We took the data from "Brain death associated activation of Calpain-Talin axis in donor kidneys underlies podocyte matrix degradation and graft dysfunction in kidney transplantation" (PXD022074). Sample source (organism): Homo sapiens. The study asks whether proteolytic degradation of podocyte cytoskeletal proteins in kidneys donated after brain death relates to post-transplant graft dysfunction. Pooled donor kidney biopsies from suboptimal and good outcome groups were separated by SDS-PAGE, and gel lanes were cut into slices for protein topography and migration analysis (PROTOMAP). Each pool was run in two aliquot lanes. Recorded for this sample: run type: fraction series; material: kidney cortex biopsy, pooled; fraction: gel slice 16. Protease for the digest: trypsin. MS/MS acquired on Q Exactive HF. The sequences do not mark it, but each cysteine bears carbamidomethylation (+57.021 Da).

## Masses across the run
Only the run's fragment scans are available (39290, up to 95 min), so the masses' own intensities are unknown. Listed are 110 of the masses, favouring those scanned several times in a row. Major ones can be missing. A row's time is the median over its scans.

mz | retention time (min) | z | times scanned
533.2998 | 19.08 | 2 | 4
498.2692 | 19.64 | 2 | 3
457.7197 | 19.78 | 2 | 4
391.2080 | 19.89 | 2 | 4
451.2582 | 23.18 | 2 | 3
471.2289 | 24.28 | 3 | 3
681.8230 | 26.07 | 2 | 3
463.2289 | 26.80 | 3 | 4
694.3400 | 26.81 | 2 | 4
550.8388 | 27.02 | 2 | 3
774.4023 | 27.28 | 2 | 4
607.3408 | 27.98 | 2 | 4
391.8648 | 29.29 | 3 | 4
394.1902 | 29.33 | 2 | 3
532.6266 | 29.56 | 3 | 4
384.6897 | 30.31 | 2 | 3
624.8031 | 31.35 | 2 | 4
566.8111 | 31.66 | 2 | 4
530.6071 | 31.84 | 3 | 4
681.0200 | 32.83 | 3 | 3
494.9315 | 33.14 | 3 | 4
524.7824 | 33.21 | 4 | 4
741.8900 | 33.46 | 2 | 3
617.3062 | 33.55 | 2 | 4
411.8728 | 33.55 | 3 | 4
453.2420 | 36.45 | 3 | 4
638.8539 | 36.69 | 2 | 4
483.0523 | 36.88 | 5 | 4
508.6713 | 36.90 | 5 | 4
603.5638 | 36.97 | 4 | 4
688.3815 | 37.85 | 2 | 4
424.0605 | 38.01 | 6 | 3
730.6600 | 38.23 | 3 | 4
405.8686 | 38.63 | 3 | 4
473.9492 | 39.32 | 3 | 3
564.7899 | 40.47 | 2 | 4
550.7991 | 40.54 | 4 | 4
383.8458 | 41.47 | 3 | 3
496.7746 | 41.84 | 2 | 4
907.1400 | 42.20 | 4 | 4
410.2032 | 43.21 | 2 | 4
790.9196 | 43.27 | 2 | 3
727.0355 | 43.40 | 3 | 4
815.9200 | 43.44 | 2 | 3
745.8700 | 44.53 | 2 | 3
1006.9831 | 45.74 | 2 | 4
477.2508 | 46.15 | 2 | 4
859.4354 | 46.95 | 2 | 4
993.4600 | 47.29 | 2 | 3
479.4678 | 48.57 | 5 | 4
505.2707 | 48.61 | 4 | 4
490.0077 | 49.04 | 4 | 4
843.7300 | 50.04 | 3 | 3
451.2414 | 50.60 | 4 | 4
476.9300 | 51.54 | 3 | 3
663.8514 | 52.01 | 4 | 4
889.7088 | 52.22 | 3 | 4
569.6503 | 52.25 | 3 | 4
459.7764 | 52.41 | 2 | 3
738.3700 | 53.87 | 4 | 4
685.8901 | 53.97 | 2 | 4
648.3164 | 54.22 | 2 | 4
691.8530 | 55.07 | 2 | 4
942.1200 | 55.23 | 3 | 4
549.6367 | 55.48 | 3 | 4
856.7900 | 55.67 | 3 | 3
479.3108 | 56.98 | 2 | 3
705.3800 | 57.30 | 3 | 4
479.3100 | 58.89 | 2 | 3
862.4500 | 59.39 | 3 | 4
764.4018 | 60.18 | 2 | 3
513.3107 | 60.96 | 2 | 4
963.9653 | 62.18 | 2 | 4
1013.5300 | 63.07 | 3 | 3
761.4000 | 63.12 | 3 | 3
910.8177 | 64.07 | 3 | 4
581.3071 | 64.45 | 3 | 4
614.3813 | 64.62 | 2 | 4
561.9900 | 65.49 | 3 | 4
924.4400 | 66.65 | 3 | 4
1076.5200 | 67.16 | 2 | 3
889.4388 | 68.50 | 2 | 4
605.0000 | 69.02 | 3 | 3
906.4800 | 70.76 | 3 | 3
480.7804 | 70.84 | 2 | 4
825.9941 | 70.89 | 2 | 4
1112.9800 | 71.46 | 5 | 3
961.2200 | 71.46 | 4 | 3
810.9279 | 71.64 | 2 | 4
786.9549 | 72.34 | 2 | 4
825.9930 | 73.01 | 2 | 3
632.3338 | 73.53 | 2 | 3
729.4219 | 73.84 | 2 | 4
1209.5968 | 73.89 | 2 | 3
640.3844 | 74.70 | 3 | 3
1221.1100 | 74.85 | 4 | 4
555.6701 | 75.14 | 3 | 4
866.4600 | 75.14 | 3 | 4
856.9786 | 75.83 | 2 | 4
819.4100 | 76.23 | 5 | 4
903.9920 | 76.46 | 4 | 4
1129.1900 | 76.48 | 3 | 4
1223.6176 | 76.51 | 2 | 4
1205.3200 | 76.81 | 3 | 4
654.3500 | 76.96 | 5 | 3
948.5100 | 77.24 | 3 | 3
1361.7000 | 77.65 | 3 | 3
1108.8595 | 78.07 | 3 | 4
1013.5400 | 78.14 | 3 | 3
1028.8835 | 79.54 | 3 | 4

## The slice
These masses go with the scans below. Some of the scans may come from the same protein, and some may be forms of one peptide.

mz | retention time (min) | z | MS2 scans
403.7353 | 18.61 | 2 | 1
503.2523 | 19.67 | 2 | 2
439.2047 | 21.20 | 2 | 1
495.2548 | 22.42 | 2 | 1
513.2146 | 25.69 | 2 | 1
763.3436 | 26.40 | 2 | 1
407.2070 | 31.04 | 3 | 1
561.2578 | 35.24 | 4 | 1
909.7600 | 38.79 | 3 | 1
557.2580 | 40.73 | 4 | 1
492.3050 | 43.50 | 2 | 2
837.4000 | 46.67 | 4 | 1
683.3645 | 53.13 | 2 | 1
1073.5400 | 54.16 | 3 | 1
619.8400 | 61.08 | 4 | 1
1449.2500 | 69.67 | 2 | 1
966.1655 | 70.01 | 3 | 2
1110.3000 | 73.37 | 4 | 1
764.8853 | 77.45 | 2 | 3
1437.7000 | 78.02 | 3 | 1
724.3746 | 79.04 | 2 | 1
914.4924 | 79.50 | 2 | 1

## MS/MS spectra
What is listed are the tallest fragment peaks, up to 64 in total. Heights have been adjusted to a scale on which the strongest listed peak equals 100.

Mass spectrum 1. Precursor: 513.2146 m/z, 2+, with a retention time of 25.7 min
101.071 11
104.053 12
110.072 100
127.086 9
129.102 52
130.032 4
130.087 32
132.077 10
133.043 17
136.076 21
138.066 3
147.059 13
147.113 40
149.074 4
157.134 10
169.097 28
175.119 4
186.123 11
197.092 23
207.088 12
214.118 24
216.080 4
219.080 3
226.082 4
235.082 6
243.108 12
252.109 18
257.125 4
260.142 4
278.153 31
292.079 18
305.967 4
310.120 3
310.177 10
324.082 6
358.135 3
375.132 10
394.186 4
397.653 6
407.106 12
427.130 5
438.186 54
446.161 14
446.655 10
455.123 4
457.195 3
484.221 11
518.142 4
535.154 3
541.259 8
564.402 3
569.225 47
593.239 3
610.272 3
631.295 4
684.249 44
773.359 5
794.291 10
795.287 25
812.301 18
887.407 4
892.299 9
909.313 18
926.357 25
Peak identities:
m/z 147.113: y1
m/z 278.153: y2
m/z 438.186: y3
m/z 569.225: y4
m/z 684.249: y5
m/z 812.301: y6
m/z 926.357: y7
m/z 214.118: b2
m/z 457.195: b4
m/z 129.102: y1-H2O
m/z 130.087: y1-NH3
m/z 260.142: y2-H2O
m/z 794.291: y6-H2O
m/z 795.287: y6-NH3
m/z 397.653: y6-H2O^2
m/z 909.313: y7-NH3
m/z 197.092: b2-NH3
m/z 186.123: a2
m/z 243.108: internal NQ
m/z 292.079: internal MC
m/z 358.135: internal NQD
m/z 375.132: internal QDM
m/z 407.106: internal DMC
m/z 101.071: imm Q
m/z 104.053: imm M
m/z 133.043: imm C(cam)
Plausible peptides: {"VNQDMCMK": "99%"}

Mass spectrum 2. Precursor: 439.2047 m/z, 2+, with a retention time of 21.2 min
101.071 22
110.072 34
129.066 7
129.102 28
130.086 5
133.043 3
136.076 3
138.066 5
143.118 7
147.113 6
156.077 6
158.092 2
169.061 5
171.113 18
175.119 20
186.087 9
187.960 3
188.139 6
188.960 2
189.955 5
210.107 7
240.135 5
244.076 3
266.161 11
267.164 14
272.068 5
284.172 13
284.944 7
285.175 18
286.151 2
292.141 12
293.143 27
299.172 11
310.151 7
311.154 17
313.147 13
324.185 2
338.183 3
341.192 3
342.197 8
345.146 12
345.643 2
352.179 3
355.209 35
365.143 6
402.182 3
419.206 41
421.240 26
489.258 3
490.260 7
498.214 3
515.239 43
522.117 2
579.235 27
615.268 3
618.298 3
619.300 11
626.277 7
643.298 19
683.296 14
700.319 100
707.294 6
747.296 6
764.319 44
Peak identities:
m/z 175.119: y1
m/z 419.206: y3
m/z 579.235: y4
m/z 707.294: y5
m/z 764.319: y6
m/z 171.113: b2
m/z 299.172: b3
m/z 158.092: y1-NH3
m/z 355.209: y3-CH4SO
m/z 402.182: y3-NH3
m/z 515.239: y4-CH4SO
m/z 643.298: y5-CH4SO
m/z 345.643: y5-NH3^2
m/z 700.319: y6-CH4SO
m/z 747.296: y6-NH3
m/z 143.118: a2
m/z 101.071: imm Q
m/z 133.043: imm C(cam)
Plausible peptides: {"IGQCPM[+15.9949]R": "99%"}

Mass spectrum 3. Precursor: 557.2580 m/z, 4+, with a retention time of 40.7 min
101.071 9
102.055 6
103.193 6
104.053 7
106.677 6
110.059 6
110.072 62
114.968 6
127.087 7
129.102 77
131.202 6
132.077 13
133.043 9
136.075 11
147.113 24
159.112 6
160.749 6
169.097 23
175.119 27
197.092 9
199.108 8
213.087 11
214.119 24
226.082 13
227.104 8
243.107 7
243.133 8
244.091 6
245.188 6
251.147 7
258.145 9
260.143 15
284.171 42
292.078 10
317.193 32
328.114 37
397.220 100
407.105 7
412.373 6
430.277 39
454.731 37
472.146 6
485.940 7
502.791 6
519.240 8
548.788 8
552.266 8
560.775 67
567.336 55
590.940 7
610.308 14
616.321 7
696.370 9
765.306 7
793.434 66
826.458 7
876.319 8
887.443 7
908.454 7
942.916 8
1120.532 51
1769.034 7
Peak identities:
m/z 175.119: y1
m/z 317.193: y3
m/z 430.277: y4
m/z 567.336: y5
m/z 284.171: y5^2
m/z 696.370: y6
m/z 793.434: y7
m/z 397.220: y7^2
m/z 908.454: y8
m/z 454.731: y8^2
m/z 1120.532: y10
m/z 560.775: y10^2
m/z 610.308: y11^2
m/z 942.916: y16^2
m/z 214.119: b2
m/z 552.266: y10-NH3^2
m/z 197.092: b2-NH3
m/z 199.108: internal PE-CO
m/z 213.087: internal PD
m/z 227.104: internal PE
m/z 243.107: internal NQ
m/z 244.091: internal QD
m/z 260.143: internal MK
m/z 292.078: internal MC
m/z 328.114: internal PDD
m/z 407.105: internal DMC
m/z 519.240: internal CMKV
m/z 101.071: imm Q
m/z 102.055: imm E
m/z 104.053: imm M
m/z 110.072: imm H
m/z 133.043: imm C(cam)
Plausible peptides: {"VNQDMCMKVPDDPEHLAAR": "99%"}

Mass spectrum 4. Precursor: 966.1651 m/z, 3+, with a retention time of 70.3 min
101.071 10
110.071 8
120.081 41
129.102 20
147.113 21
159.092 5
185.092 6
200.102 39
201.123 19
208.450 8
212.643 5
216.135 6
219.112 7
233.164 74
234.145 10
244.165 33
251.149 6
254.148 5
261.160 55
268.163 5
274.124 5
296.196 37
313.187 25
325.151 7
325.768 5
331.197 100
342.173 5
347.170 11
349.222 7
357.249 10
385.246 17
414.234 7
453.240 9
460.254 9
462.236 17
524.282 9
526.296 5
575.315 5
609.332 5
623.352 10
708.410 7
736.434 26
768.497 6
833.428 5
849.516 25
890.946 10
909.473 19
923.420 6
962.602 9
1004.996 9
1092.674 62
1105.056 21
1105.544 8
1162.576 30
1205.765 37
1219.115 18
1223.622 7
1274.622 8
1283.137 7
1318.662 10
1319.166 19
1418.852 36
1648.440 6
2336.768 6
Peak identities:
m/z 147.113: y1
m/z 234.145: y2
m/z 331.197: y3
m/z 462.236: y4
m/z 575.315: y5
m/z 923.420: y8
m/z 833.428: y15^2
m/z 890.946: y16^2
m/z 1004.996: y18^2
m/z 1105.056: y20^2
m/z 1162.576: y21^2
m/z 1219.115: y22^2
m/z 1283.137: y23^2
m/z 1318.662: y24^2
m/z 261.160: b2
m/z 460.254: b4
m/z 129.102: y1-H2O
m/z 216.135: y2-H2O
m/z 313.187: y3-H2O
m/z 1274.622: b23-H2O^2
m/z 233.164: a2
m/z 185.092: internal PS
m/z 200.102: internal AQ
m/z 219.112: internal FA
m/z 347.170: internal FAQ
m/z 101.071: imm Q
m/z 120.081: imm F
m/z 1319.166: y24^2 13C
Plausible peptides: {"IFAQLDSIIDDRVILSSSTSCLMPSK": "99%"}
Probable co-eluting peptide: VTIAQGGVLPNIQAVLLPK, charge 2, m/z 966.09; its peaks: b2 201.123, y2 244.165, y3 357.249, b4 385.246, y7 768.497, y10 1092.674

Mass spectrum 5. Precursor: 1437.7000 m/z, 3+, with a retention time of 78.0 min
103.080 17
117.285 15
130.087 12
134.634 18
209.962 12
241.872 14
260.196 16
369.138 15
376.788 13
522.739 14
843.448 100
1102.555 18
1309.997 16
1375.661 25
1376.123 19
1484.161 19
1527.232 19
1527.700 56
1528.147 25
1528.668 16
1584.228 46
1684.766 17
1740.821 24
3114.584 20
Peak identities:
m/z 260.196: y2
m/z 843.448: y7
m/z 1102.555: y9
m/z 1740.821: y14
m/z 1375.661: y24^2
m/z 1484.161: y26^2
m/z 1527.700: y27^2
m/z 1584.228: y28^2
m/z 1684.766: b31^2
m/z 130.087: y1-NH3
Plausible peptides: {"GSLSVEEQLSLISGCPN[+0.9840]IQEAVEGAMHIQECVPEDLELK at M+1": "40%", "GSLSVEEQLSLISGCPNIQ[+0.9840]EAVEGAMHIQECVPEDLELK at M+1": "10%", "GSLSVEEQLSLISGCPNIQEAVEGAMHIQ[+0.9840]ECVPEDLELK at M+1": "5%", "something unlisted": "45%"}

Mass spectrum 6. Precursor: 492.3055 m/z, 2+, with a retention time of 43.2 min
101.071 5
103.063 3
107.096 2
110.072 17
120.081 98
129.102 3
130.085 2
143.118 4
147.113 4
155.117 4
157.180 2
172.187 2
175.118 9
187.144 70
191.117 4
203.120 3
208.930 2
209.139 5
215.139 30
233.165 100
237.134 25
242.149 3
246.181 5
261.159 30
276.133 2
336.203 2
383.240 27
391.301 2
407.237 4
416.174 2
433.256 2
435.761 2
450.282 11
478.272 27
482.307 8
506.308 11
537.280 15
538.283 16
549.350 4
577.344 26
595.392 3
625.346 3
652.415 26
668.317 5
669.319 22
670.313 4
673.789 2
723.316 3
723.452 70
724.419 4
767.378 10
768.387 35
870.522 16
Peak identities:
m/z 147.113: y1
m/z 246.181: y2
m/z 383.240: y3
m/z 482.307: y4
m/z 595.392: y5
m/z 652.415: y6
m/z 723.452: y7
m/z 870.522: y8
m/z 435.761: y8^2
m/z 261.159: b2
m/z 129.102: y1-H2O
m/z 130.085: y1-NH3
m/z 233.165: a2
m/z 209.139: internal VH-CO
m/z 237.134: internal VH
m/z 242.149: internal AGL
m/z 276.133: internal FAG
m/z 336.203: internal VHV
m/z 407.237: internal GLVH
m/z 110.072: imm H
m/z 120.081: imm F
Plausible peptides: {"LFAGLVHVK": "99%"}

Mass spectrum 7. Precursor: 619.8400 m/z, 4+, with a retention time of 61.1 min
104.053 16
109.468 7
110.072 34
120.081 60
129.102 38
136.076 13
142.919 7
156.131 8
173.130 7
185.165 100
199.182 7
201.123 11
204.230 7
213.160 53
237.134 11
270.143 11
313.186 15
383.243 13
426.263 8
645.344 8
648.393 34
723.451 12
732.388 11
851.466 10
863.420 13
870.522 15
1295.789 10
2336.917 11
Peak identities:
m/z 383.243: y3
m/z 723.451: y7
m/z 870.522: y8
m/z 1295.789: y12
m/z 648.393: y12^2
m/z 213.160: b2
m/z 129.102: y1-H2O
m/z 185.165: a2
m/z 173.130: internal LS-CO
m/z 201.123: internal LS
m/z 237.134: internal VH
m/z 313.186: internal PSK
m/z 104.053: imm M
m/z 110.072: imm H
m/z 120.081: imm F
Plausible peptides: {"VILSSSTSCLMPSKLFAGLVHVK at M+2": "60%", "something unlisted": "40%"}

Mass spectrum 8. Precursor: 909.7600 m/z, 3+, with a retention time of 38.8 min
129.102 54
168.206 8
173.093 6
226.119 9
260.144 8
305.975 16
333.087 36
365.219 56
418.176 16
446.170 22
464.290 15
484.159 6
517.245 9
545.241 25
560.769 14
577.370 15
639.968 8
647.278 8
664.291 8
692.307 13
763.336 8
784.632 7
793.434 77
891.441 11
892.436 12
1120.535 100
Peak identities:
m/z 793.434: y7
m/z 1120.535: y10
m/z 560.769: y10^2
m/z 173.093: b2
m/z 891.441: y8-NH3
m/z 226.119: b3-H2O
Plausible peptides: {"ATAEKVNQDMCMKVPDDPEHLAAR at M+1": "45%", "ATAEKVN[+0.9840]QDMCMKVPDDPEHLAAR": "10%", "something unlisted": "45%"}

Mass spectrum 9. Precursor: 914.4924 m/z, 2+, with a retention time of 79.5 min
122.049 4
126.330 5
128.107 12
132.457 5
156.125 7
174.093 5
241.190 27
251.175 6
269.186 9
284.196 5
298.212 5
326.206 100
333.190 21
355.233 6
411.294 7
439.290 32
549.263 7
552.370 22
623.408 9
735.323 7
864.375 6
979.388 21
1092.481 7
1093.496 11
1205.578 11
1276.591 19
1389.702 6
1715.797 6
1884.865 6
Peak identities:
m/z 333.190: y2
m/z 549.263: y4
m/z 735.323: y6
m/z 864.375: y7
m/z 979.388: y8
m/z 1092.481: y9
m/z 1205.578: y10
m/z 1276.591: y11
m/z 1389.702: y12
m/z 269.186: b2
m/z 326.206: b3
m/z 439.290: b4
m/z 552.370: b5
m/z 623.408: b6
m/z 251.175: b2-H2O
m/z 128.107: a1
m/z 241.190: a2
m/z 298.212: a3
m/z 411.294: a4
m/z 284.196: internal LGI
m/z 355.233: internal GILA
Plausible peptides: {"[+42.0106]-ILGILALIDEGETDWK": "90%"}

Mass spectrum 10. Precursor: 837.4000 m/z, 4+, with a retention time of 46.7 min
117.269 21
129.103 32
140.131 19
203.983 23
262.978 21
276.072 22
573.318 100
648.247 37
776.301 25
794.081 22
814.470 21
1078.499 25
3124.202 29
Peak identities:
m/z 573.318: y5
m/z 814.470: y7
m/z 648.247: b5
m/z 776.301: b6
m/z 1078.499: b18-H2O^2
Plausible peptides: {"SCREDQKPVMDDQRDLISNNEQLPMLGR at M+2": "35%", "SCREDQKPVMDDQRDLISN[+0.9840]NEQLPMLGR at M+1": "10%", "SCREDQKPVMDDQRDLISNN[+0.9840]EQLPMLGR at M+1": "5%", "something unlisted": "50%"}

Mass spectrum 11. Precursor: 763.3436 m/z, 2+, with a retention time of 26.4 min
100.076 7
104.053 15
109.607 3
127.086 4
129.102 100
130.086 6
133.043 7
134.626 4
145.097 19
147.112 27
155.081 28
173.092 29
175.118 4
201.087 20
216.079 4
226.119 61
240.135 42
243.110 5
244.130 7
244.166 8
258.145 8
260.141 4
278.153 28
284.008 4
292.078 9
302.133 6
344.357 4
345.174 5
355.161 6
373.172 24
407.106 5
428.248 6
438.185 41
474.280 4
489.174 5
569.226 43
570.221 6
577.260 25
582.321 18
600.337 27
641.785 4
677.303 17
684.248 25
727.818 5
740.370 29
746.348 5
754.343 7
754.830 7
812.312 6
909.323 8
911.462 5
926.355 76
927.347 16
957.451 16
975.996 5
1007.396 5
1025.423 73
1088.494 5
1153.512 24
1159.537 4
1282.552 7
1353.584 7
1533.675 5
Compared with scan 1, this peptide measures about 500.26 Da heavier. Shared peaks include that scan's y1, y2, y3, y4, y5, y6 and y7. Shifted by that mass: scan 1's b4 to 957.451 (b9 here).
Peak identities:
m/z 147.112: y1
m/z 278.153: y2
m/z 438.185: y3
m/z 569.226: y4
m/z 684.248: y5
m/z 812.312: y6
m/z 926.355: y7
m/z 1025.423: y8
m/z 1153.512: y9
m/z 577.260: y9^2
m/z 1282.552: y10
m/z 641.785: y10^2
m/z 1353.584: y11
m/z 677.303: y11^2
m/z 727.818: y12^2
m/z 173.092: b2
m/z 244.130: b3
m/z 373.172: b4
m/z 600.337: b6
m/z 957.451: b9
m/z 1088.494: b10
m/z 129.102: y1-H2O
m/z 130.086: y1-NH3
m/z 260.141: y2-H2O
m/z 909.323: y7-NH3
m/z 1007.396: y8-H2O
m/z 155.081: b2-H2O
m/z 226.119: b3-H2O
m/z 355.161: b4-H2O
m/z 582.321: b6-H2O
m/z 145.097: a2
m/z 754.343: parent-H2O^2
m/z 754.830: parent-NH3^2
m/z 201.087: internal AE
m/z 240.135: internal EK-H2O
m/z 243.110: internal NQ
m/z 258.145: internal EK
m/z 292.078: internal MC
m/z 302.133: internal TAE
m/z 407.106: internal DMC
m/z 428.248: internal AEKV
m/z 489.174: internal NQDM
m/z 104.053: imm M
m/z 133.043: imm C(cam)
Plausible peptides: {"ATAEKVNQDMCMK": "99%"}

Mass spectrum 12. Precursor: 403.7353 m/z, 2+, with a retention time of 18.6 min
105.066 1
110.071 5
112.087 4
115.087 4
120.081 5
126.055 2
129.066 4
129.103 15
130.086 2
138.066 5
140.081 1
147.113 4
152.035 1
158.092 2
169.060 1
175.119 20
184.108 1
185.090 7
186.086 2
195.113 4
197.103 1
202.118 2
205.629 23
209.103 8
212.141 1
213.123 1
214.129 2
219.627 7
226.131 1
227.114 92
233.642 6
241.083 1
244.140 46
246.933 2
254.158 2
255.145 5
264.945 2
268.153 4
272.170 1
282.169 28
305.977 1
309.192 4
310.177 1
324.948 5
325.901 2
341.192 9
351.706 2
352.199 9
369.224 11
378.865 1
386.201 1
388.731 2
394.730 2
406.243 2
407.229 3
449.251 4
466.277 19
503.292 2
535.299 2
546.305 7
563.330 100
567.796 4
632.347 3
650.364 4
Peak identities:
m/z 175.119: y1
m/z 272.170: y2
m/z 369.224: y3
m/z 466.277: y4
m/z 233.642: y4^2
m/z 185.090: b2
m/z 341.192: b3
m/z 219.627: b4^2
m/z 535.299: b5
m/z 268.153: b5^2
m/z 632.347: b6
m/z 158.092: y1-NH3
m/z 255.145: y2-NH3
m/z 352.199: y3-NH3
m/z 449.251: y4-NH3
m/z 351.706: y6-NH3^2
m/z 394.730: parent-H2O^2
m/z 112.087: imm R-NH3
Plausible peptides: {"SPRPPPR": "90%", "PRSPPPR": "5%"}

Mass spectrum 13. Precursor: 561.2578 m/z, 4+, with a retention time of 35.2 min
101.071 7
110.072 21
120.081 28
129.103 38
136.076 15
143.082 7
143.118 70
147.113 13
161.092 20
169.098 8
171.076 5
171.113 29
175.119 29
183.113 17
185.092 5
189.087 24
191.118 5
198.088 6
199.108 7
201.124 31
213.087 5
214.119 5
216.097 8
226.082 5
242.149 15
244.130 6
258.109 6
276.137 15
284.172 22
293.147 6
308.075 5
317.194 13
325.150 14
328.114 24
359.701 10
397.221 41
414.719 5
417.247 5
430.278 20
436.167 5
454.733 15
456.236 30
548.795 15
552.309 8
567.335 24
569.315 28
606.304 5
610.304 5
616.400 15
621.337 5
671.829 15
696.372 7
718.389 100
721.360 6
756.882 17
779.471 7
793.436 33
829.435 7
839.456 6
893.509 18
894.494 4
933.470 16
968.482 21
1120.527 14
Compared with scan 3, the neutral mass is about 16.00 Da heavier. Recurring here: that scan's y4, y5, y5^2, y6, y7, y7^2, y8^2 and y11^2.
Peak identities:
m/z 175.119: y1
m/z 317.194: y3
m/z 430.278: y4
m/z 567.335: y5
m/z 284.172: y5^2
m/z 696.372: y6
m/z 793.436: y7
m/z 397.221: y7^2
m/z 454.733: y8^2
m/z 610.304: y11^2
m/z 214.119: b2
m/z 325.150: b3-NH3
m/z 328.114: internal PDD
m/z 436.167: internal CM[+15.9949]K
m/z 101.071: imm Q
m/z 110.072: imm H
Plausible peptides: {"VNQDMCM[+15.9949]KVPDDPEHLAAR": "50%", "VNQDM[+15.9949]CMKVPDDPEHLAAR": "50%"}

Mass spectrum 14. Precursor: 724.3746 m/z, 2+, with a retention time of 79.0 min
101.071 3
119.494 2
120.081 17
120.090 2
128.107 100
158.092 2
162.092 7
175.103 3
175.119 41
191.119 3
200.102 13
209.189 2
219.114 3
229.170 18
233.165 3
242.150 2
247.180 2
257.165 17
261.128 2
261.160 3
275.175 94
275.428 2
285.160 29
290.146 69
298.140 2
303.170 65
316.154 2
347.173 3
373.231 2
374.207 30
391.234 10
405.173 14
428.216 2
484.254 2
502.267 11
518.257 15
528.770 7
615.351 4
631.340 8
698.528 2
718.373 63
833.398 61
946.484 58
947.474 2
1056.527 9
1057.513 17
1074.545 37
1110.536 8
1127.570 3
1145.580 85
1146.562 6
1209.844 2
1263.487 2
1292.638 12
Peak identities:
m/z 175.119: y1
m/z 290.146: y2
m/z 405.173: y3
m/z 518.257: y4
m/z 631.340: y5
m/z 718.373: y6
m/z 833.398: y7
m/z 946.484: y8
m/z 1074.545: y9
m/z 1145.580: y10
m/z 1292.638: y11
m/z 303.170: b2
m/z 374.207: b3
m/z 502.267: b4
m/z 615.351: b5
m/z 158.092: y1-NH3
m/z 1056.527: y9-H2O
m/z 1057.513: y9-NH3
m/z 528.770: y9-H2O^2
m/z 1127.570: y10-H2O
m/z 285.160: b2-H2O
m/z 484.254: b4-H2O
m/z 128.107: a1
m/z 275.175: a2
m/z 191.119: internal FA-CO
m/z 200.102: internal AQ
m/z 219.114: internal FA
m/z 242.150: internal QL
m/z 347.173: internal FAQ
m/z 428.216: internal AQLD
m/z 101.071: imm Q
m/z 120.081: imm F
Plausible peptides: {"[+42.0106]-IFAQLDSIIDDR": "70%", "something unlisted": "30%"}

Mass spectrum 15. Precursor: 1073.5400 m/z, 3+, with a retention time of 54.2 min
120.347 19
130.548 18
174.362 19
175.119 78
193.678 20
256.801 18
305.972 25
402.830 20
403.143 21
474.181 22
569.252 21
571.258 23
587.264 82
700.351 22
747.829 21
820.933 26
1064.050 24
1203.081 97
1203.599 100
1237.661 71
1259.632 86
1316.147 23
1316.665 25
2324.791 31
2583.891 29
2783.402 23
Peak identities:
m/z 175.119: y1
m/z 1237.661: y11
m/z 1203.081: y22^2
m/z 1259.632: y23^2
m/z 403.143: b4
m/z 474.181: b5
m/z 587.264: b6
m/z 700.351: b7
m/z 569.252: b6-H2O
Plausible peptides: {"SGEEALIIPPDAVAVDCKDPDDVVPVGQRR at M+1": "60%", "something unlisted": "40%"}

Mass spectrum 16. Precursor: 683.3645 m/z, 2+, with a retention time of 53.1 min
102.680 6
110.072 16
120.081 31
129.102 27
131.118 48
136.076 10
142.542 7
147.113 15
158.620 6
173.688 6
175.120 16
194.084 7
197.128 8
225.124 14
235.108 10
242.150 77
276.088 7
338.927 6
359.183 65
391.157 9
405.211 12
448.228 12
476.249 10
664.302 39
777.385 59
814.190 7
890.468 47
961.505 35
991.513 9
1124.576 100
Peak identities:
m/z 175.120: y1
m/z 448.228: y3
m/z 664.302: y5
m/z 777.385: y6
m/z 890.468: y7
m/z 961.505: y8
m/z 1124.576: y9
m/z 242.150: b2
m/z 405.211: b3
m/z 476.249: b4
m/z 359.183: y2-H2O
m/z 225.124: b2-NH3
m/z 235.108: internal YA
m/z 136.076: imm Y
Plausible peptides: {"LQYAIISEAW[+15.9949]R": "75%", "something unlisted": "25%"}

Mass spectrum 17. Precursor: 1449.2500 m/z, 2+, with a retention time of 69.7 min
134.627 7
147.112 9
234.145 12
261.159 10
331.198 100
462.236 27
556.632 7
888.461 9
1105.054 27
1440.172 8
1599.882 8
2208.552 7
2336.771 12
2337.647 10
Peak identities:
m/z 147.112: y1
m/z 234.145: y2
m/z 331.198: y3
m/z 462.236: y4
m/z 1105.054: y20^2
m/z 261.159: b2
m/z 1599.882: b14
Plausible peptides: {"IFAQLDSIIDDRVILSSSTSCLMPSK at M+1": "90%"}

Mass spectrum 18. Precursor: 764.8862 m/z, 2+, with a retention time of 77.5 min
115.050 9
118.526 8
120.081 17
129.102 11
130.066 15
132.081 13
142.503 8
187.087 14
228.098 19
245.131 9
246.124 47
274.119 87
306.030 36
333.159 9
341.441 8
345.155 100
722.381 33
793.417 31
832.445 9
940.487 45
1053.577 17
Peak identities:
m/z 722.381: y7
m/z 793.417: y8
m/z 940.487: y9
m/z 1053.577: y10
m/z 274.119: b2
m/z 345.155: b3
m/z 129.102: y1-H2O
m/z 246.124: a2
m/z 115.050: internal GG
m/z 245.131: internal ML
m/z 120.081: imm F
Plausible peptides: {"SWAMLFASGGFQVK": "90%"}

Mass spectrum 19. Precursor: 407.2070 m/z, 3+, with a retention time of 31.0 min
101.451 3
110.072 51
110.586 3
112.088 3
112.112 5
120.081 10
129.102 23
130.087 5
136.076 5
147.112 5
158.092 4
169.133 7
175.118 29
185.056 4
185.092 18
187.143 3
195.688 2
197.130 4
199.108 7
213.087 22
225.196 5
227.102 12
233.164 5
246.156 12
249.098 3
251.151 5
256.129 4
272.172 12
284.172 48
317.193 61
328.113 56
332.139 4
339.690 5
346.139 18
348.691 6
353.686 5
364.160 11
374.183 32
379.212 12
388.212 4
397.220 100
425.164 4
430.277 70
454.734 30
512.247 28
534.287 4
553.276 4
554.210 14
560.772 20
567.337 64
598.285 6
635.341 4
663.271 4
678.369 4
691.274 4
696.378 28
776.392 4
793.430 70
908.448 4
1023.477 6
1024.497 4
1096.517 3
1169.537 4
Compared with scan 3, the neutral mass is about 1006.40 Da lighter. Recurring here: that scan's y5, y5^2, y6, y7, y7^2, y8, y8^2 and y10^2.
Peak identities:
m/z 175.118: y1
m/z 246.156: y2
m/z 317.193: y3
m/z 430.277: y4
m/z 567.337: y5
m/z 284.172: y5^2
m/z 696.378: y6
m/z 348.691: y6^2
m/z 793.430: y7
m/z 397.220: y7^2
m/z 908.448: y8
m/z 454.734: y8^2
m/z 1023.477: y9
m/z 512.247: y9^2
m/z 560.772: y10^2
m/z 374.183: y10^3
m/z 197.130: b2
m/z 158.092: y1-NH3
m/z 678.369: y6-H2O
m/z 339.690: y6-H2O^2
m/z 388.212: y7-H2O^2
m/z 169.133: a2
m/z 185.092: internal PD-CO
m/z 199.108: internal PE-CO
m/z 213.087: internal PD
m/z 227.102: internal PE
m/z 251.151: internal HL
m/z 328.113: internal PDD
m/z 364.160: internal PEH
m/z 425.164: internal PDDP
m/z 554.210: internal PDDPE
m/z 110.072: imm H
m/z 112.088: imm R-NH3
Plausible peptides: {"VPDDPEHLAAR": "99%"}

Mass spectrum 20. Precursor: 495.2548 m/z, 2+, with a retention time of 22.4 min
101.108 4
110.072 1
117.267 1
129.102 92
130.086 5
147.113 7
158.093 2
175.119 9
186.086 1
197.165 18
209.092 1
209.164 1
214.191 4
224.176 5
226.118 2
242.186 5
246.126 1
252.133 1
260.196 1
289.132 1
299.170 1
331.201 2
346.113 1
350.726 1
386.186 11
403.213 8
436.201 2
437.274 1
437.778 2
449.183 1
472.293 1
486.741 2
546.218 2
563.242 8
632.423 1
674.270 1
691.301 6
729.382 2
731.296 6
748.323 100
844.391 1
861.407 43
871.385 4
Peak identities:
m/z 175.119: y1
m/z 403.213: y3
m/z 563.242: y4
m/z 691.301: y5
m/z 748.323: y6
m/z 861.407: y7
m/z 242.186: b2
m/z 158.093: y1-NH3
m/z 289.132: y2-NH3
m/z 386.186: y3-NH3
m/z 546.218: y4-NH3
m/z 674.270: y5-NH3
m/z 731.296: y6-NH3
m/z 224.176: b2-H2O
m/z 101.108: a1
m/z 214.191: a2
m/z 486.741: parent-NH3^2
m/z 186.086: internal GQ
m/z 299.170: internal IGQ
Plausible peptides: {"KIGQCPMR": "99%"}

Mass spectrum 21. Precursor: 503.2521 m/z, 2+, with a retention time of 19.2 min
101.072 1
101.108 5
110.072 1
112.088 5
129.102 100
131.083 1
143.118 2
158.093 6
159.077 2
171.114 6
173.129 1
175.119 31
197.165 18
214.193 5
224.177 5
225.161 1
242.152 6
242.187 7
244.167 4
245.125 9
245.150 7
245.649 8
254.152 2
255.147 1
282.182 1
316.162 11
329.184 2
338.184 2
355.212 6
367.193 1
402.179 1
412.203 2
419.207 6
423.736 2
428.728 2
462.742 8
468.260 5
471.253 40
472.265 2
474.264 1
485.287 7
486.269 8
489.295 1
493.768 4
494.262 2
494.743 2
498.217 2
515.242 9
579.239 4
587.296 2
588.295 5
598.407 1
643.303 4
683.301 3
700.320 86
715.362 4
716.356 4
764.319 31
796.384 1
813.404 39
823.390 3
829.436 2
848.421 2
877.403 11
Compared with scan 20, the neutral mass is about 15.99 Da heavier. Recurring here: that scan's b2 and y1. Moved by the same mass: scan 20's y3 to 419.207, y4 to 579.239, y6 to 764.319, y7 to 877.403.
Peak identities:
m/z 175.119: y1
m/z 419.207: y3
m/z 579.239: y4
m/z 764.319: y6
m/z 877.403: y7
m/z 242.187: b2
m/z 587.296: b5
m/z 158.093: y1-NH3
m/z 355.212: y3-CH4SO
m/z 402.179: y3-NH3
m/z 515.242: y4-CH4SO
m/z 643.303: y5-CH4SO
m/z 700.320: y6-CH4SO
m/z 813.404: y7-CH4SO
m/z 224.177: b2-H2O
m/z 225.161: b2-NH3
m/z 282.182: b3-NH3
m/z 101.108: a1
m/z 214.193: a2
m/z 471.253: parent-CH4SO^2
m/z 494.743: parent-NH3^2
m/z 101.072: imm Q
m/z 112.088: imm R-NH3
Plausible peptides: {"KIGQCPM[+15.9949]R": "99%"}

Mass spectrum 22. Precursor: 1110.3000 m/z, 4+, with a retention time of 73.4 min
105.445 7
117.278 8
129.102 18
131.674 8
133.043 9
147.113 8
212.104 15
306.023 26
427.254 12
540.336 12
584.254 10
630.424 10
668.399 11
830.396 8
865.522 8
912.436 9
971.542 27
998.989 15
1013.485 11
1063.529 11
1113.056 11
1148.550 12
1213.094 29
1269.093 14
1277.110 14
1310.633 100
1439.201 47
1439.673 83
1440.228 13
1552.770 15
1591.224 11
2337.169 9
Peak identities:
m/z 147.113: y1
m/z 630.424: y5
m/z 971.542: y8
m/z 998.989: y17^2
m/z 1063.529: y18^2
m/z 1113.056: y19^2
m/z 1148.550: y20^2
m/z 1213.094: y21^2
m/z 1277.110: y22^2
m/z 1439.201: y25^2
m/z 1591.224: y28^2
m/z 830.396: b8
m/z 129.102: y1-H2O
m/z 1013.485: b10-NH3
m/z 584.254: internal PEDLE
m/z 133.043: imm C(cam)
Plausible peptides: {"GSLSVEEQLSLISGCPNIQEAVEGAMHIQECVPEDLELKK at M+1": "85%", "something unlisted": "15%"}

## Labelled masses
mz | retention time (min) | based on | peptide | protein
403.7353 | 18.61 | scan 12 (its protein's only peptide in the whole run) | SPRPPPR | KCNK12 (or a close relative) (rests on one peptide)
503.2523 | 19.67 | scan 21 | KIGQCPM[+15.9949]R | CRYL1
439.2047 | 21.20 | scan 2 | IGQCPM[+15.9949]R | CRYL1
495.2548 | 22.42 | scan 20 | KIGQCPMR | CRYL1
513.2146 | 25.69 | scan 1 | VNQDMCMK | CRYL1
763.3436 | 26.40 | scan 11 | ATAEKVNQDMCMK | CRYL1
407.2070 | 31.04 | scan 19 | VPDDPEHLAAR | CRYL1
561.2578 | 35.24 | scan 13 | VNQDMCM[+15.9949]KVPDDPEHLAAR (site uncertain) | CRYL1
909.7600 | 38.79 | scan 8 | ATAEKVNQDMCMKVPDDPEHLAAR at M+1 (only a guess) | CRYL1, if the peptide is right
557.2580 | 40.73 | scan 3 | VNQDMCMKVPDDPEHLAAR | CRYL1
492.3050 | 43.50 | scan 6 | LFAGLVHVK | CRYL1
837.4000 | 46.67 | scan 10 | SCREDQKPVMDDQRDLISNNEQLPMLGR at M+2 (only a guess) | CD74, if the peptide is right
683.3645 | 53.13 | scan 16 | LQYAIISEAW[+15.9949]R (uncertain) | CRYL1, if the peptide is right
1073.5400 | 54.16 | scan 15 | SGEEALIIPPDAVAVDCKDPDDVVPVGQRR at M+1 (uncertain) | ITM2B, if the peptide is right
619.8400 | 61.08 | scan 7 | VILSSSTSCLMPSKLFAGLVHVK at M+2 (uncertain) | CRYL1, if the peptide is right
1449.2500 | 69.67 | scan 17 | IFAQLDSIIDDRVILSSSTSCLMPSK at M+1 | CRYL1
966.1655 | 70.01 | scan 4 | IFAQLDSIIDDRVILSSSTSCLMPSK | CRYL1
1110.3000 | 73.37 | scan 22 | GSLSVEEQLSLISGCPNIQEAVEGAMHIQECVPEDLELKK at M+1 | CRYL1
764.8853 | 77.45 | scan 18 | SWAMLFASGGFQVK | CRYL1
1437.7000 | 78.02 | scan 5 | GSLSVEEQLSLISGCPN[+0.9840]IQEAVEGAMHIQECVPEDLELK at M+1 (only a guess) | CRYL1, if the peptide is right
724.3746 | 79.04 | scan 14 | [+42.0106]-IFAQLDSIIDDR (uncertain) | CRYL1, if the peptide is right
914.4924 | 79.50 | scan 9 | [+42.0106]-ILGILALIDEGETDWK | PPA2

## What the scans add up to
- Scans 1, 2, 3, 4, 6, 11, 13, 17, 18, 19, 20, 21 and 22: 10 peptides of Lambda-crystallin homolog (CRYL1, Q9Y2S2). These scans cover residues 20-33, 64-103, 105-139, 178-185 and 275-298 of its 319 residues. Scans 5, 7, 8, 14 and 16 may belong here too.